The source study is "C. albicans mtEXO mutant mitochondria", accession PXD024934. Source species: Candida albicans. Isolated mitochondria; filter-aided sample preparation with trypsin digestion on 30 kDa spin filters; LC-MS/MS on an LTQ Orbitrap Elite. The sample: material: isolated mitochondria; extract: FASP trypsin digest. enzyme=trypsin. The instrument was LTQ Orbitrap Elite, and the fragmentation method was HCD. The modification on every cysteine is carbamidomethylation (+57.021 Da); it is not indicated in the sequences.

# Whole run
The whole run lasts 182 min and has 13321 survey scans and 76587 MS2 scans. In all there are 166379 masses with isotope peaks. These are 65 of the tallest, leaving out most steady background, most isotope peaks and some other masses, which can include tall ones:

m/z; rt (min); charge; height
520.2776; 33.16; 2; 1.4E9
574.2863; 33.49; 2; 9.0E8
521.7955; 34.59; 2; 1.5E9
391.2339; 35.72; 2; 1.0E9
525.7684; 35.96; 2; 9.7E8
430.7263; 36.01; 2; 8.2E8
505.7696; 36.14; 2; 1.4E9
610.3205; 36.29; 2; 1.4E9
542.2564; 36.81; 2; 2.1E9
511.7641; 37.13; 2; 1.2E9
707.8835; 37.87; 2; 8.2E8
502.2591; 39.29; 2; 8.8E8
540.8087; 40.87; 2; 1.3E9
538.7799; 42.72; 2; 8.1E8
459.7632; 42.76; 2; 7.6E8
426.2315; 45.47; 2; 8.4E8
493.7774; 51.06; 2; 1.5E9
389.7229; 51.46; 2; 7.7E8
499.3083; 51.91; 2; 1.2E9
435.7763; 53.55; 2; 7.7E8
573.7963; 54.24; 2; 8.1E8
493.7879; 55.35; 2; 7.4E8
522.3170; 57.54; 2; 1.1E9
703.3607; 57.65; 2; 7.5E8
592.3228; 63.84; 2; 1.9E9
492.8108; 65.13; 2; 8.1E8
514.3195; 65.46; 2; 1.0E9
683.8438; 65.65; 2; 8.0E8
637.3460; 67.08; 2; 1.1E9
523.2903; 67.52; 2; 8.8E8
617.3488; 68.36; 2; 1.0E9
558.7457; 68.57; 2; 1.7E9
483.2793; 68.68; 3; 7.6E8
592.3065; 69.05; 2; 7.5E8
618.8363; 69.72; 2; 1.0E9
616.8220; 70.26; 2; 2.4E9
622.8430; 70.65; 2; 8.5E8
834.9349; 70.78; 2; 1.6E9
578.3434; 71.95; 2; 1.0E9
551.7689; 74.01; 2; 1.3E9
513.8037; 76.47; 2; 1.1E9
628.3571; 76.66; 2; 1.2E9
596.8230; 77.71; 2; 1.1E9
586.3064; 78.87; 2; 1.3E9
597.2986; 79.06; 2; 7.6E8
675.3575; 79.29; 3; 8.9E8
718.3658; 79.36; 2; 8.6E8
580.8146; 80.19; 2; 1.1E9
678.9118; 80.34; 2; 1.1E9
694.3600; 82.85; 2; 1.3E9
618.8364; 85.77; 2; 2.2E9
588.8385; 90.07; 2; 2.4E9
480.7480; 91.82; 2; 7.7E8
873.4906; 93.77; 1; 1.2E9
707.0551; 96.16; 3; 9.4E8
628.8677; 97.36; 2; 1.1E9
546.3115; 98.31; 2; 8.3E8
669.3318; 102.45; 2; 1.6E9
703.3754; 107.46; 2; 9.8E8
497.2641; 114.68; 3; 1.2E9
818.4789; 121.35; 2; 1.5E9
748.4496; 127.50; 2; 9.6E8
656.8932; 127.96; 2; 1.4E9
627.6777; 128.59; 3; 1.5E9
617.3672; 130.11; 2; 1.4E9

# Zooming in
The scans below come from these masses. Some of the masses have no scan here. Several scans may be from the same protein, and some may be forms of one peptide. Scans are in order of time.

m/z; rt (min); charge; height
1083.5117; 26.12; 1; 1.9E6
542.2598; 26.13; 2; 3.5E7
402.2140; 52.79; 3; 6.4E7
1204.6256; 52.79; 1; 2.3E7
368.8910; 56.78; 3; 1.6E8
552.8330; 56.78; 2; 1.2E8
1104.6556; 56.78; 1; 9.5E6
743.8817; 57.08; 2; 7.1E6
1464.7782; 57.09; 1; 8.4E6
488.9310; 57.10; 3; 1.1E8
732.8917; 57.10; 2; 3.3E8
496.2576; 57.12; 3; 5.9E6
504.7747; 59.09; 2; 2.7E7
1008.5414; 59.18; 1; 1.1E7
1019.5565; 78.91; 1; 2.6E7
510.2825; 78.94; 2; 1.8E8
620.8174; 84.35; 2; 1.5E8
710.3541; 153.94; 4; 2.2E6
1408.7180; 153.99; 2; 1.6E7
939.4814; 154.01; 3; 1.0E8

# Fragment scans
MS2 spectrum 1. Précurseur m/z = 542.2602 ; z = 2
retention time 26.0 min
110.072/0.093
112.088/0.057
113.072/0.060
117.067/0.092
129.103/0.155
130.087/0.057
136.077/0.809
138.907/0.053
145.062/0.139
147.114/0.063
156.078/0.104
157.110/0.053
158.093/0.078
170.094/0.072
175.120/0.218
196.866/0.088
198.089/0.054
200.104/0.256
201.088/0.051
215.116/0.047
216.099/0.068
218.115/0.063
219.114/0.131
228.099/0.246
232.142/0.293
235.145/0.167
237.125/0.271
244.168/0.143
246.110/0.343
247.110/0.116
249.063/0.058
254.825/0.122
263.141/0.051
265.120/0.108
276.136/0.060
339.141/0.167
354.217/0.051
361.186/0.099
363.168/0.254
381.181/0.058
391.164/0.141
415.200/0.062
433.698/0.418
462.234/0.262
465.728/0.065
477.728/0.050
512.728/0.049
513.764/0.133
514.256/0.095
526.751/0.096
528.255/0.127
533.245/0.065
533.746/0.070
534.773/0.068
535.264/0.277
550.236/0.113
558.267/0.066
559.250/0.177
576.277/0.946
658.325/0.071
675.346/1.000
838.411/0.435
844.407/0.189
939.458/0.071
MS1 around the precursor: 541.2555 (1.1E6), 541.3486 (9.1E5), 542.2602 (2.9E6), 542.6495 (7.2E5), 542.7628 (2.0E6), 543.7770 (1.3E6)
Putative peptide: SGTYVNTEGR
Confidence: 99%
Peak labels: 675.346 = y6; 576.277 = y5; 136.077 = Y immonium; 838.411 = y7; 246.110 = b3; 232.142 = y2; 237.125 = int. TY-CO; 462.234 = y4; 228.099 = b3-H2O; 175.120 = y1; 559.250 = y5-NH3; 235.145 = int. YV-CO; 391.164 = b4-H2O; 145.062 = b2; 247.110 = int. TY-H2O; 265.120 = int. TY; 361.186 = y3; 117.067 = a2; 158.093 = y1-NH3; 658.325 = y6-NH3; 939.458 = y8; 533.746 = precursor-NH3^2; 216.099 = int. NT; 558.267 = y5-H2O; 218.115 = a3; 112.088 = R-NH3 immonium; 198.089 = int. NT-H2O; 157.110 = y1-H2O; 263.141 = int. YV; 215.116 = y2-NH3

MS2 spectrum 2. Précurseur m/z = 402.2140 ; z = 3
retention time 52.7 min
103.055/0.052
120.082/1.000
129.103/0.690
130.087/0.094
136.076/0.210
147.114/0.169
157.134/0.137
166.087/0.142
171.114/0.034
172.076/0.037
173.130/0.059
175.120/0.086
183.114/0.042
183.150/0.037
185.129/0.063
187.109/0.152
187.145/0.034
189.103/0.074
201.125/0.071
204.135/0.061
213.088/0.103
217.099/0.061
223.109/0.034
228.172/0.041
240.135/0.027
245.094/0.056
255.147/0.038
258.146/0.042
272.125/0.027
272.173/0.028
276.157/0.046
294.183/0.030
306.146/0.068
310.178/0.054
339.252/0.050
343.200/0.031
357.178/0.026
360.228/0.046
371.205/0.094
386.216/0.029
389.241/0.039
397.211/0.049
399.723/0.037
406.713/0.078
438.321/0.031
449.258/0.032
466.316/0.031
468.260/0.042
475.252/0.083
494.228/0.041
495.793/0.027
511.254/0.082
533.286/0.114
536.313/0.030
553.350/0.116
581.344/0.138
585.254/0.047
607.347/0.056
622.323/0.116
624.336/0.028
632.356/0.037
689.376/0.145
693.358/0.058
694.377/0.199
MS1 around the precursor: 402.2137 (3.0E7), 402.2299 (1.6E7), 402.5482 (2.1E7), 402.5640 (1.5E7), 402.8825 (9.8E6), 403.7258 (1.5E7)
Putative peptide: VKDEKPDINF
Confidence: 90%
Peak labels: 120.082 = F immonium; 166.087 = y1; 406.713 = b7^2; 228.172 = b2; 343.200 = b3
Probably mixed in: LGVFNPR (2+, m/z 401.73): 171.114 = b2; 175.120 = y1; 272.173 = y2; 386.216 = y3; 533.286 = y4; 632.356 = y5; 689.376 = y6

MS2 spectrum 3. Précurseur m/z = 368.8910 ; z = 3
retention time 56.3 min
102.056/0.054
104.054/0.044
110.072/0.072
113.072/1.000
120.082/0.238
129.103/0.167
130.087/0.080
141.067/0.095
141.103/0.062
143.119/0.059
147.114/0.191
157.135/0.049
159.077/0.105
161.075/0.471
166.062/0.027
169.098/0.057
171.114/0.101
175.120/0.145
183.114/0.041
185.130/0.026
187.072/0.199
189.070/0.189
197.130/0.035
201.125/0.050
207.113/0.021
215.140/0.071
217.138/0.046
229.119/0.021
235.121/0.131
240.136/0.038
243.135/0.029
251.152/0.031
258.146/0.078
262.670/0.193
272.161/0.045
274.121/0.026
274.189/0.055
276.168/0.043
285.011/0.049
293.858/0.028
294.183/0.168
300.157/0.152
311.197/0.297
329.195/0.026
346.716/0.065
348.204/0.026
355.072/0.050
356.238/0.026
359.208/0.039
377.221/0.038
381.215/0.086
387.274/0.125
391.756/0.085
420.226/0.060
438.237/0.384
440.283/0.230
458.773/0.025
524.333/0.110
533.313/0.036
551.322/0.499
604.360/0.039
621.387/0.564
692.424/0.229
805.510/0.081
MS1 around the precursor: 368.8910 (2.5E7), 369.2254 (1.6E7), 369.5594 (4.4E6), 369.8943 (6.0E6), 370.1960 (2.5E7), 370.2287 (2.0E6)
Putative peptide: LGEIAPHLVR
Confidence: 99%
Peak labels: 621.387 = y5; 311.197 = y5^2; 692.424 = y6; 262.670 = y4^2; 300.157 = b3; 175.120 = y1; 387.274 = y3; 524.333 = y4; 171.114 = b2; 805.510 = y7; 110.072 = H immonium; 346.716 = y6^2; 143.119 = a2; 274.189 = y2; 102.056 = E immonium; 272.161 = a3; 604.360 = y5-NH3; 348.204 = int. PHL; 458.773 = y8-H2O^2

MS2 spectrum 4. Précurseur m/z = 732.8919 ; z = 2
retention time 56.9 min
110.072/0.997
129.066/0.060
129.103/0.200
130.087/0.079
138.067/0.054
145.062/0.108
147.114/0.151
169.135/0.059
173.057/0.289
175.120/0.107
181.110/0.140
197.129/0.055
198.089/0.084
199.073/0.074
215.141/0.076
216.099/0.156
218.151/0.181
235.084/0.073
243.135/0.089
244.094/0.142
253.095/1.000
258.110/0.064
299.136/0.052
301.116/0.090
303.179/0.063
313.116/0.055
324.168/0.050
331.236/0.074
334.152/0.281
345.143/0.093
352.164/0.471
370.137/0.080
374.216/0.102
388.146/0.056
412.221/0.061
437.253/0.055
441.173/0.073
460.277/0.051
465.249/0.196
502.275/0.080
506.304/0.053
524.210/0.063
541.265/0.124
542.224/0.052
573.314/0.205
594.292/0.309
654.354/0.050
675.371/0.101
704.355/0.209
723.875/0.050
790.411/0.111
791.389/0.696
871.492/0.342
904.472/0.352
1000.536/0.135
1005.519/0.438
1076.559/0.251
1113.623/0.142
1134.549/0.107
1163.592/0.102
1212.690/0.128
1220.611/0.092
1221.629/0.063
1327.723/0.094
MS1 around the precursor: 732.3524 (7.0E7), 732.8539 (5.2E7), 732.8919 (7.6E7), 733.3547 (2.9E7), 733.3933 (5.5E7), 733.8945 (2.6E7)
Putative peptide: HDVIEPVSQEIAK
Confidence: 99%
Peak labels: 253.095 = b2; 110.072 = H immonium; 352.164 = b3; 871.492 = y8; 594.292 = b5; 334.152 = b3-H2O; 129.103 = y1-H2O; 465.249 = b4; 218.151 = y2; 216.099 = int. SQ; 147.114 = y1; 1113.623 = y10; 1000.536 = y9; 1212.690 = y11; 541.265 = int. PVSQE; 790.411 = b7; 1134.549 = b10; 675.371 = y6; 1327.723 = y12; 345.143 = int. SQE; 243.135 = int. IE; 198.089 = int. SQ-H2O; 130.087 = y1-NH3; 215.141 = int. IE-CO; 331.236 = y3; 235.084 = b2-H2O; 258.110 = int. QE; 412.221 = int. PVSQ; 169.135 = int. PV-CO; 197.129 = int. PV; 437.253 = a4; 460.277 = y4; 654.354 = int. PVSQEI; 324.168 = a3
Probably mixed in: DGAGSATLSMAQAGAR (2+, m/z 732.35): 173.057 = b2; 175.120 = y1; 244.094 = b3; 301.116 = b4; 303.179 = y3; 374.216 = y4; 388.146 = b5; 502.275 = y5; 573.314 = y6; 704.355 = y7; 791.389 = y8; 904.472 = y9; 1005.519 = y10; 1076.559 = y11; 1163.592 = y12; 1220.611 = y13

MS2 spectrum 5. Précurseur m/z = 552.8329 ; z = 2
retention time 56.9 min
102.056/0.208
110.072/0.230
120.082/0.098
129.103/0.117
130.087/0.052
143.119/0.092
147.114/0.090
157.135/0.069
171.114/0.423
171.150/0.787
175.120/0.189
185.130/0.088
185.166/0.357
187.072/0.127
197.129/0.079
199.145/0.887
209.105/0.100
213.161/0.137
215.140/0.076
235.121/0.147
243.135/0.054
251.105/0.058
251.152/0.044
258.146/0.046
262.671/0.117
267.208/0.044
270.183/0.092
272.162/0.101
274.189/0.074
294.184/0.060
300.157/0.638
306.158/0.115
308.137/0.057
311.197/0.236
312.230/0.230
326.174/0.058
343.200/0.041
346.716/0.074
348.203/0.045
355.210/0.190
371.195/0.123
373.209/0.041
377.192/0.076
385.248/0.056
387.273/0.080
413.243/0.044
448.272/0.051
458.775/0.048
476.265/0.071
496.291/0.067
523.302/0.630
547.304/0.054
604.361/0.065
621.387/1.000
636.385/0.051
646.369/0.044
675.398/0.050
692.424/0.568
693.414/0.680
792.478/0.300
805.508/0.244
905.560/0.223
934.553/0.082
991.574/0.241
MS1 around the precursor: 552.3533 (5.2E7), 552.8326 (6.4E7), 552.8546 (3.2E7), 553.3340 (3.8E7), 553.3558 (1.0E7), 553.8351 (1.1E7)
The same neutral mass as scan 3, at another charge. Shared peaks include scan 3's y1, y2, y3, y5, y5^2, y6, y6^2 and y7.
Putative peptide: LGEIAPHLVR
Confidence: 99%
Peak labels: 621.387 = y5; 300.157 = b3; 692.424 = y6; 171.114 = b2; 805.508 = y7; 991.574 = y9; 311.197 = y5^2; 110.072 = H immonium; 102.056 = E immonium; 175.120 = y1; 371.195 = int. GEIA; 306.158 = int. APH; 272.162 = a3; 143.119 = a2; 934.553 = y8; 387.273 = y3; 274.189 = y2; 346.716 = y6^2; 496.291 = y9^2; 604.361 = y5-NH3; 385.248 = a4; 675.398 = y6-NH3; 458.775 = y8-H2O^2; 348.203 = int. PHL; 413.243 = b4
Probably mixed in: VVLVGLPAHAK (2+, m/z 552.35): 147.114 = y1; 199.145 = b2; 312.230 = b3; 355.210 = y3; 523.302 = y5; 636.385 = y6; 792.478 = y8; 905.560 = y9

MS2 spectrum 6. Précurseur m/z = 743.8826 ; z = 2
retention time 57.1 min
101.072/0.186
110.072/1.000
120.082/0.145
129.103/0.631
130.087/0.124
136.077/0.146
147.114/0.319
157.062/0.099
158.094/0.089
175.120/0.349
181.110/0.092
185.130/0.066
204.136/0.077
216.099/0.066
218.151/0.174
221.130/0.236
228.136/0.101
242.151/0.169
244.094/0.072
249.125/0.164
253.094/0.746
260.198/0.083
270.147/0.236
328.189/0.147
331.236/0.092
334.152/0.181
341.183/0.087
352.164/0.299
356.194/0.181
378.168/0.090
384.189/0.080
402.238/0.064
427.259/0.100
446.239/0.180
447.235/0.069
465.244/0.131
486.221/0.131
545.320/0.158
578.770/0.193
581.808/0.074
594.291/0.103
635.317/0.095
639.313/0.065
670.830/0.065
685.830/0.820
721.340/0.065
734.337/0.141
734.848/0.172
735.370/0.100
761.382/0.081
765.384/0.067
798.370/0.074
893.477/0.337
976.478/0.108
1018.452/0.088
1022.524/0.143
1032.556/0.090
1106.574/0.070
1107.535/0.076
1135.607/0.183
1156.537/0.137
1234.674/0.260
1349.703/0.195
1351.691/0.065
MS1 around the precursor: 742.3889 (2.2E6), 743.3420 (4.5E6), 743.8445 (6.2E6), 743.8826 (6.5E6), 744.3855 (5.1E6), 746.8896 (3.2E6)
Compared with scan 4, the neutral mass is about 21.98 Da heavier. Shared peaks include scan 4's b2, b3, b4, b5, y1, y2 and y3. Moved by the same mass: that scan's b10 to 1156.537, y8 to 893.477, y9 to 1022.524, y10 to 1135.607, y11 to 1234.674.
Putative peptide: HDVIEPVSQEIAK and a sodium ion in place of a proton (+21.982 Da), position not fixed by the fragments
Confidence: 90%
Peak labels: 110.072 = H immonium; 253.094 = b2; 129.103 = y1-H2O; 893.477 = y8; 147.114 = y1; 352.164 = b3; 1234.674 = y11; 1349.703 = y12; 578.770 = b10^2; 101.072 = Q immonium; 1135.607 = y10; 334.152 = b3-H2O; 218.151 = y2; 328.189 = int. DVI; 1022.524 = y9; 1156.537 = b10; 465.244 = b4; 130.087 = y1-NH3; 594.291 = b5; 735.370 = precursor-NH3^2; 635.317 = b11^2; 331.236 = y3; 216.099 = int. SQ; 185.130 = int. IA; 670.830 = b12^2

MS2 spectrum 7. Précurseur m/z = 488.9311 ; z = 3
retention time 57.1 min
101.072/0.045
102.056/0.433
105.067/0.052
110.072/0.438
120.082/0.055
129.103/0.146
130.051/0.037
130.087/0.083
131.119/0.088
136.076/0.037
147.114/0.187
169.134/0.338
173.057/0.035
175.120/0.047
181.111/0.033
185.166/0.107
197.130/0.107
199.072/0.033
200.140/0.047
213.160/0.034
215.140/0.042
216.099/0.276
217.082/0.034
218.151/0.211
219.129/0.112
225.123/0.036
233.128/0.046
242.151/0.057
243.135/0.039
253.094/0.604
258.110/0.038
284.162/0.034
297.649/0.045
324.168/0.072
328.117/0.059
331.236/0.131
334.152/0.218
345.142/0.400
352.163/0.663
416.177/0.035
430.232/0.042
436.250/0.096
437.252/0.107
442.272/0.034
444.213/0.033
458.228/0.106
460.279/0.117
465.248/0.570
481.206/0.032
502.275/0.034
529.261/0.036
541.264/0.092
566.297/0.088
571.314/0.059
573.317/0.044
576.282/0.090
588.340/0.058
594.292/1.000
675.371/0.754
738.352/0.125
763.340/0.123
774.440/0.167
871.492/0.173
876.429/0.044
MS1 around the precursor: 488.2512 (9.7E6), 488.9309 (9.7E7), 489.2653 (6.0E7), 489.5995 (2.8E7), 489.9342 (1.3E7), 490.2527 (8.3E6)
The same neutral mass as scan 4, in a different charge state and at about the same time. Recurring here: scan 4's b4, b5, y1, y2, y3, y4, y6 and y8.
Putative peptide: HDVIEPVSQEIAK
Confidence: 99%
Peak labels: 594.292 = b5; 675.371 = y6; 352.163 = b3; 253.094 = b2; 465.248 = b4; 110.072 = H immonium; 102.056 = E immonium; 345.142 = int. SQE; 169.134 = int. PV-CO; 216.099 = int. SQ; 334.152 = b3-H2O; 218.151 = y2; 147.114 = y1; 871.492 = y8; 774.440 = y7; 129.103 = y1-H2O; 331.236 = y3; 460.279 = y4; 197.130 = int. PV; 185.166 = int. VI-CO; 437.252 = a4; 458.228 = int. SQEI; 436.250 = y8^2; 541.264 = int. PVSQE; 576.282 = b5-H2O; 566.297 = a5; 130.087 = y1-NH3; 324.168 = a3; 571.314 = y5-NH3; 588.340 = y5; 200.140 = y2-H2O; 233.128 = b4^2; 101.072 = Q immonium; 297.649 = b5^2; 215.140 = int. IE-CO; 243.135 = int. IE; 258.110 = int. QE; 225.123 = int. IE-H2O; 213.160 = int. VI; 284.162 = int. PVS; 442.272 = y4-H2O; 444.213 = int. VSQE

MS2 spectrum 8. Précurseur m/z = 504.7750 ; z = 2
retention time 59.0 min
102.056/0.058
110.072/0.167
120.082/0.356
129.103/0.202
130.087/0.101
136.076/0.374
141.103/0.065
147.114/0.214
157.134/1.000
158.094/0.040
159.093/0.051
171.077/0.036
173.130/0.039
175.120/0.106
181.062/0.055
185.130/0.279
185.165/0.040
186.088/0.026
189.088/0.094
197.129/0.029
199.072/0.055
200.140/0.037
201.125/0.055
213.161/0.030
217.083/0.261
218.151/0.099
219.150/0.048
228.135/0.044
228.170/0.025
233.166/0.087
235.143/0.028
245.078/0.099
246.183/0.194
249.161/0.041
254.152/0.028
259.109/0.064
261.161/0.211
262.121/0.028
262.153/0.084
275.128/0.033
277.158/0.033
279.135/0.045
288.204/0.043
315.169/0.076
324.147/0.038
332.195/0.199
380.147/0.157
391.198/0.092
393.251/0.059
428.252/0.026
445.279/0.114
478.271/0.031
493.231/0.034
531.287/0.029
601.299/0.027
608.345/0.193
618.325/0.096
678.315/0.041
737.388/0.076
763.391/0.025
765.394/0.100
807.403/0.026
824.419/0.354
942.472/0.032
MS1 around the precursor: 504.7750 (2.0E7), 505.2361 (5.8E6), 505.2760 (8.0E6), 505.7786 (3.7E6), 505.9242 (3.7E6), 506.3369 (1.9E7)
Putative peptide: ALSEYLNAK
Confidence: 99%
Peak labels: 157.134 = a2; 136.076 = Y immonium; 824.419 = y7; 185.130 = b2; 217.083 = int. SE; 147.114 = y1; 129.103 = y1-H2O; 332.195 = y3; 608.345 = y5; 380.147 = int. SEY; 445.279 = y4; 130.087 = y1-NH3; 218.151 = y2; 189.088 = int. SE-CO; 391.198 = int. YLN; 315.169 = y3-NH3; 737.388 = y6; 102.056 = E immonium; 201.125 = y2-NH3; 199.072 = int. SE-H2O; 228.135 = int. LN; 249.161 = int. YL-CO; 158.094 = int. NA-CO; 200.140 = y2-H2O; 493.231 = int. LSEY; 277.158 = int. YL; 254.152 = b3-H2O; 186.088 = int. NA; 428.252 = y4-NH3

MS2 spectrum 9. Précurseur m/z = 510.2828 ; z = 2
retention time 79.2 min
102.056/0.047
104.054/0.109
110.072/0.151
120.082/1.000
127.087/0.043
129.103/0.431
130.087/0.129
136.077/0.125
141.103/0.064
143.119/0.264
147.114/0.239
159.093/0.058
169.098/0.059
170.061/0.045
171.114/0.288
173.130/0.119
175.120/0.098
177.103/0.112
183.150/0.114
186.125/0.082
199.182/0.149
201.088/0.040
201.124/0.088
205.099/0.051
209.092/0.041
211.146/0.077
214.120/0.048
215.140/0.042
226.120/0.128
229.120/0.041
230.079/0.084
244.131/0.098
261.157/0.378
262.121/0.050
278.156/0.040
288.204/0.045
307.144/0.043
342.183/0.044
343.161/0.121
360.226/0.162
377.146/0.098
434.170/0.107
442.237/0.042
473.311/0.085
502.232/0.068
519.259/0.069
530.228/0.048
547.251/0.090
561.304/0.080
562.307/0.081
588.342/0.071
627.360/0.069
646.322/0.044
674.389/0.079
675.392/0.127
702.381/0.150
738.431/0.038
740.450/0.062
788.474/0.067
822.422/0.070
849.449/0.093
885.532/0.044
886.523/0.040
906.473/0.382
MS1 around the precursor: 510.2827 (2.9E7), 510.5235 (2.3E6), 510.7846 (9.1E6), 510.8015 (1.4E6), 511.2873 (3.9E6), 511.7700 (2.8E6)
Putative peptide: IGFNDLVNK
Confidence: 99%
Peak labels: 120.082 = F immonium; 129.103 = y1-H2O; 906.473 = y8; 261.157 = y2; 171.114 = b2; 143.119 = a2; 147.114 = y1; 360.226 = y3; 702.381 = y6; 130.087 = y1-NH3; 343.161 = int. NDL; 177.103 = int. GF-CO; 434.170 = int. GFND; 244.131 = y2-NH3; 377.146 = int. FND; 849.449 = y7; 547.251 = b5; 201.124 = int. DL-CO; 473.311 = y4; 230.079 = int. ND; 186.125 = int. VN-CO; 588.342 = y5; 519.259 = a5; 205.099 = int. GF; 262.121 = int. FN; 214.120 = int. VN; 530.228 = b5-NH3; 229.120 = int. DL

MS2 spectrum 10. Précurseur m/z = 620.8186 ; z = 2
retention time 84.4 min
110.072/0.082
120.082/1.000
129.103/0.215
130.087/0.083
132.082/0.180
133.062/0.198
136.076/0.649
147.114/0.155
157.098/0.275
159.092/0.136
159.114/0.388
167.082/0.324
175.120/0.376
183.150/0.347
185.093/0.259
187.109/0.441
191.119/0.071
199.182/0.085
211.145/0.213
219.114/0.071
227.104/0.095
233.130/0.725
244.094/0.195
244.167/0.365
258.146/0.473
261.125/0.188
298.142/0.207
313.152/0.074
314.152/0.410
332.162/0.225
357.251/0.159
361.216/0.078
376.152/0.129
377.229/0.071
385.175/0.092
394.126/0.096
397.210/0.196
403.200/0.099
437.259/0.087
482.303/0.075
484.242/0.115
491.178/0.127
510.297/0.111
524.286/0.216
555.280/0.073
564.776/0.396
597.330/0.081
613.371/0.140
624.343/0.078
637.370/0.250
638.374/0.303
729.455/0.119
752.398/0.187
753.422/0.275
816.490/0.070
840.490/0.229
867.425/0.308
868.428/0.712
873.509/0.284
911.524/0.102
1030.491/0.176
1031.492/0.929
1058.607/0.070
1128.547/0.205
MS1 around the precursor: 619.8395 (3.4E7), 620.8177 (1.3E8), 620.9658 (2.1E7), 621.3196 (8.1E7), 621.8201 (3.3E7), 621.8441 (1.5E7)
Putative peptide: LPYDDIYSVR
Confidence: 99%
Peak labels: 136.076 = Y immonium; 175.120 = y1; 183.150 = a2; 867.425 = y7; 637.370 = y5; 524.286 = y4; 211.145 = b2; 752.398 = y6; 1030.491 = y8

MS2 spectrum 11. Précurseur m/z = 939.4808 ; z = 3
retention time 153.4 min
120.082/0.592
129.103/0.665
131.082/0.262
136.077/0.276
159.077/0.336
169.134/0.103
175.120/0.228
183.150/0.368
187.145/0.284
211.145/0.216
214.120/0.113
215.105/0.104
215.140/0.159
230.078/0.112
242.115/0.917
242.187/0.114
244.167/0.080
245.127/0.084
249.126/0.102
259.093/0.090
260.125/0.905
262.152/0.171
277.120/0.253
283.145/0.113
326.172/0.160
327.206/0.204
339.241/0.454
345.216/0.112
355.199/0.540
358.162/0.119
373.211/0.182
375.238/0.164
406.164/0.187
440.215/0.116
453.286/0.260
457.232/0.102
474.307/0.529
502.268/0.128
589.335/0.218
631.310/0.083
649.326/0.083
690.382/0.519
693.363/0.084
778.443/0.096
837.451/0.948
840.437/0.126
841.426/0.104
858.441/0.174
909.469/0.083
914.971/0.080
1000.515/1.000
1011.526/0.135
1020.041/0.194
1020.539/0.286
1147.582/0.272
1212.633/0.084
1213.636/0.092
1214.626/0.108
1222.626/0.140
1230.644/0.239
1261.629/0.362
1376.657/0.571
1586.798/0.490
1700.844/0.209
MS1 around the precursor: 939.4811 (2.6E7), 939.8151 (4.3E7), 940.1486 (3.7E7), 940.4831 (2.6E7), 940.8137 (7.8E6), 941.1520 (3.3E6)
Putative peptide: SATIFEEPLKNPIDNFYFTDVISR
Confidence: 99%
Peak labels: 1000.515 = y8; 837.451 = y7; 242.115 = b3-H2O; 260.125 = b3; 120.082 = F immonium; 1376.657 = y11; 355.199 = b4-H2O; 474.307 = y4; 690.382 = y6; 1586.798 = y13; 339.241 = int. PLK; 183.150 = int. PL-CO; 1261.629 = y10; 159.077 = b2; 1020.539 = y17^2 iso1; 187.145 = int. TI-CO; 136.077 = Y immonium; 1147.582 = y9; 131.082 = a2; 453.286 = int. PLKN; 277.120 = int. FE; 1230.644 = b11; 175.120 = y1; 589.335 = y5; 211.145 = int. PL; 1700.844 = y14; 1020.041 = y17^2; 406.164 = int. FEE; 373.211 = b4; 262.152 = y2; 375.238 = y3; 326.172 = int. PID; 215.140 = int. TI; 1222.626 = y20^2; 1011.526 = y17-NH3^2; 502.268 = b5-H2O; 440.215 = int. NPID; 242.187 = int. LK; 345.216 = a4; 230.078 = int. DN; 215.105 = int. DV; 249.126 = int. FT; 1213.636 = b11-H2O iso1; 259.093 = int. EE; 245.127 = y2-NH3; 1212.633 = b11-H2O; 649.326 = b6; 914.971 = y15^2

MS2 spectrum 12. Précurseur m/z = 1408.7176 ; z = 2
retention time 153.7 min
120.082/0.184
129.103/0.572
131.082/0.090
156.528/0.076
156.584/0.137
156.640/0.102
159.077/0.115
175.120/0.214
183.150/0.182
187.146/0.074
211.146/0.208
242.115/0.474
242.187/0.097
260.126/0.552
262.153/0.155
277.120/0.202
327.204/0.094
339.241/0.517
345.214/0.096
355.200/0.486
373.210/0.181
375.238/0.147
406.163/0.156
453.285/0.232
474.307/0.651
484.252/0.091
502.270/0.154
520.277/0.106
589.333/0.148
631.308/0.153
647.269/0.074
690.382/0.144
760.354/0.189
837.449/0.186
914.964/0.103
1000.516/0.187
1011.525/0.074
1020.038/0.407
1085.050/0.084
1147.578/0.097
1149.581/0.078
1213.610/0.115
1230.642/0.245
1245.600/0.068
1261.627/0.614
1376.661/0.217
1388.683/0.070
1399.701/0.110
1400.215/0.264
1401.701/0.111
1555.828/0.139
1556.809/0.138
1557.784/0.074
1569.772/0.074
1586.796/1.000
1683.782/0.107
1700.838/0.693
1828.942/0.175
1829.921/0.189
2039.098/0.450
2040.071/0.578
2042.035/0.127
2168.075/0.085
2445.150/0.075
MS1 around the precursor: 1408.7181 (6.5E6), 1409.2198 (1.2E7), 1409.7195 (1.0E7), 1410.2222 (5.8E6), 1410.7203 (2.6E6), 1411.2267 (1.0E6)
Same neutral mass as scan 11, in a different charge state and at about the same time. Recurring here: scan 11's y8, y9, y10, y11, y13, y14, y15^2 and y17^2.
Putative peptide: SATIFEEPLKNPIDNFYFTDVISR
Confidence: 99%
Peak labels: 1586.796 = y13; 1700.838 = y14; 474.307 = y4; 1261.627 = y10; 260.126 = b3; 339.241 = int. PLK; 355.200 = b4-H2O; 242.115 = b3-H2O; 1020.038 = y17^2; 1400.215 = precursor-NH3^2; 1230.642 = b11; 453.285 = int. PLKN; 1376.661 = y11; 175.120 = y1; 211.146 = int. PL; 277.120 = int. FE; 760.354 = b7-H2O; 1000.516 = y8; 837.449 = y7; 120.082 = F immonium; 183.150 = int. PL-CO; 373.210 = b4; 1828.942 = y15; 406.163 = int. FEE; 262.153 = y2; 502.270 = b5-H2O; 631.308 = b6-H2O; 589.333 = y5; 375.238 = y3; 690.382 = y6; 1555.828 = b14; 159.077 = b2; 1213.610 = b11-NH3; 1399.701 = precursor-H2O^2; 520.277 = b5; 914.964 = y15^2; 242.187 = int. LK; 1147.578 = y9; 345.214 = a4; 131.082 = a2; 1011.525 = y17-NH3^2; 1569.772 = y13-NH3

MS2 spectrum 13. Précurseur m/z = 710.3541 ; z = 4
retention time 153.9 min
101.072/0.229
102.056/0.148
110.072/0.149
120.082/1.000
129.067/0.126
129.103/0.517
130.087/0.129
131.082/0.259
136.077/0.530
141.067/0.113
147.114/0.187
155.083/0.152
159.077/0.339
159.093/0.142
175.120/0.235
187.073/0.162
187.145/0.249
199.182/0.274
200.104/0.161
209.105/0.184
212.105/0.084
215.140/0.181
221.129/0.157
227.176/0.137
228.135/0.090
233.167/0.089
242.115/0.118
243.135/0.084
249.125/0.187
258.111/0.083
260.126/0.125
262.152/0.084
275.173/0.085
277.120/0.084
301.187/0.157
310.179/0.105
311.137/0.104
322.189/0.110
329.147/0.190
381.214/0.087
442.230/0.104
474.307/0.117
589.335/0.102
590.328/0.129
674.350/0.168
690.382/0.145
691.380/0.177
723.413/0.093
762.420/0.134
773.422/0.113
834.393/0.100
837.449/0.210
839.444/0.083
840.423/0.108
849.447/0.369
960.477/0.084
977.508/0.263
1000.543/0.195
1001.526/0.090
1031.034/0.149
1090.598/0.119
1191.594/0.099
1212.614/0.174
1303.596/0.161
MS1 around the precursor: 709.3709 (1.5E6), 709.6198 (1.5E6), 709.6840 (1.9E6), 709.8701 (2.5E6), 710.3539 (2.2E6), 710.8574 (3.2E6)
Putative peptide: SATIFEEPLKNPIDNFYFTDVISR plus a sodium ion in place of a proton (+21.982 Da), site not determined
Confidence: 40%
Peak labels: 120.082 = F immonium; 136.077 = Y immonium; 159.077 = b2; 131.082 = a2; 175.120 = y1; 837.449 = y7; 1031.034 = y17^2; 102.056 = E immonium; 690.382 = y6; 260.126 = b3; 242.115 = b3-H2O; 474.307 = y4; 141.067 = b2-H2O; 589.335 = y5; 262.152 = y2

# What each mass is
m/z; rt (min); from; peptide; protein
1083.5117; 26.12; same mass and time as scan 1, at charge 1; SGTYVNTEGR; CAALFM_CR10140WA
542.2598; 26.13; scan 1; SGTYVNTEGR; CAALFM_CR10140WA
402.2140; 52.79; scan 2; VKDEKPDINF; CAALFM_CR10140WA
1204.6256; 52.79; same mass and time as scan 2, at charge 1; VKDEKPDINF; CAALFM_CR10140WA
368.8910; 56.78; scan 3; LGEIAPHLVR; CAALFM_CR10140WA
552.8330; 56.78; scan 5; LGEIAPHLVR; CAALFM_CR10140WA
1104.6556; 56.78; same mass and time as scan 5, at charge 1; LGEIAPHLVR; CAALFM_CR10140WA
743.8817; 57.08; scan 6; HDVIEPVSQEIAK + a sodium ion in place of a proton (+21.982 Da) (site open); CAALFM_CR10140WA
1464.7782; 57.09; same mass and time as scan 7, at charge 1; HDVIEPVSQEIAK; CAALFM_CR10140WA
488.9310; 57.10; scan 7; HDVIEPVSQEIAK; CAALFM_CR10140WA
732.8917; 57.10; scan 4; HDVIEPVSQEIAK; CAALFM_CR10140WA
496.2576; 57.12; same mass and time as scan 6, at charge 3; HDVIEPVSQEIAK with a sodium ion in place of a proton (+21.982 Da) (unlocalised); CAALFM_CR10140WA
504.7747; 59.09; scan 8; ALSEYLNAK; CAALFM_CR10140WA
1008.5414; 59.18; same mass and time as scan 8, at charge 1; ALSEYLNAK; CAALFM_CR10140WA
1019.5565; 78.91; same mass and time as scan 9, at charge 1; IGFNDLVNK; CAALFM_CR10140WA
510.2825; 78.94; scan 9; IGFNDLVNK; CAALFM_CR10140WA
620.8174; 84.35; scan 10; LPYDDIYSVR; CAALFM_CR10140WA
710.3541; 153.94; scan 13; SATIFEEPLKNPIDNFYFTDVISR and a sodium ion in place of a proton (+21.982 Da), position not fixed by the fragments (only a guess); CAALFM_CR10140WA, if the peptide is right
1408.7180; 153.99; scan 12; SATIFEEPLKNPIDNFYFTDVISR; CAALFM_CR10140WA
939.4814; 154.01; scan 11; SATIFEEPLKNPIDNFYFTDVISR; CAALFM_CR10140WA

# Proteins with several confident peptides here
- Scans 1, 2, 3, 4, 5, 6, 7, 8, 9, 10, 11 and 12: 8 peptides of NADH-ubiquinone oxidoreductase 78 kDa subunit, mitochondrial (CAALFM_CR10140WA, A0A1D8PU51). These scans cover residues 582-591, 614-632, 635-666, 669-692 and 711-720 of its 720 residues. Scan 13 may belong here too.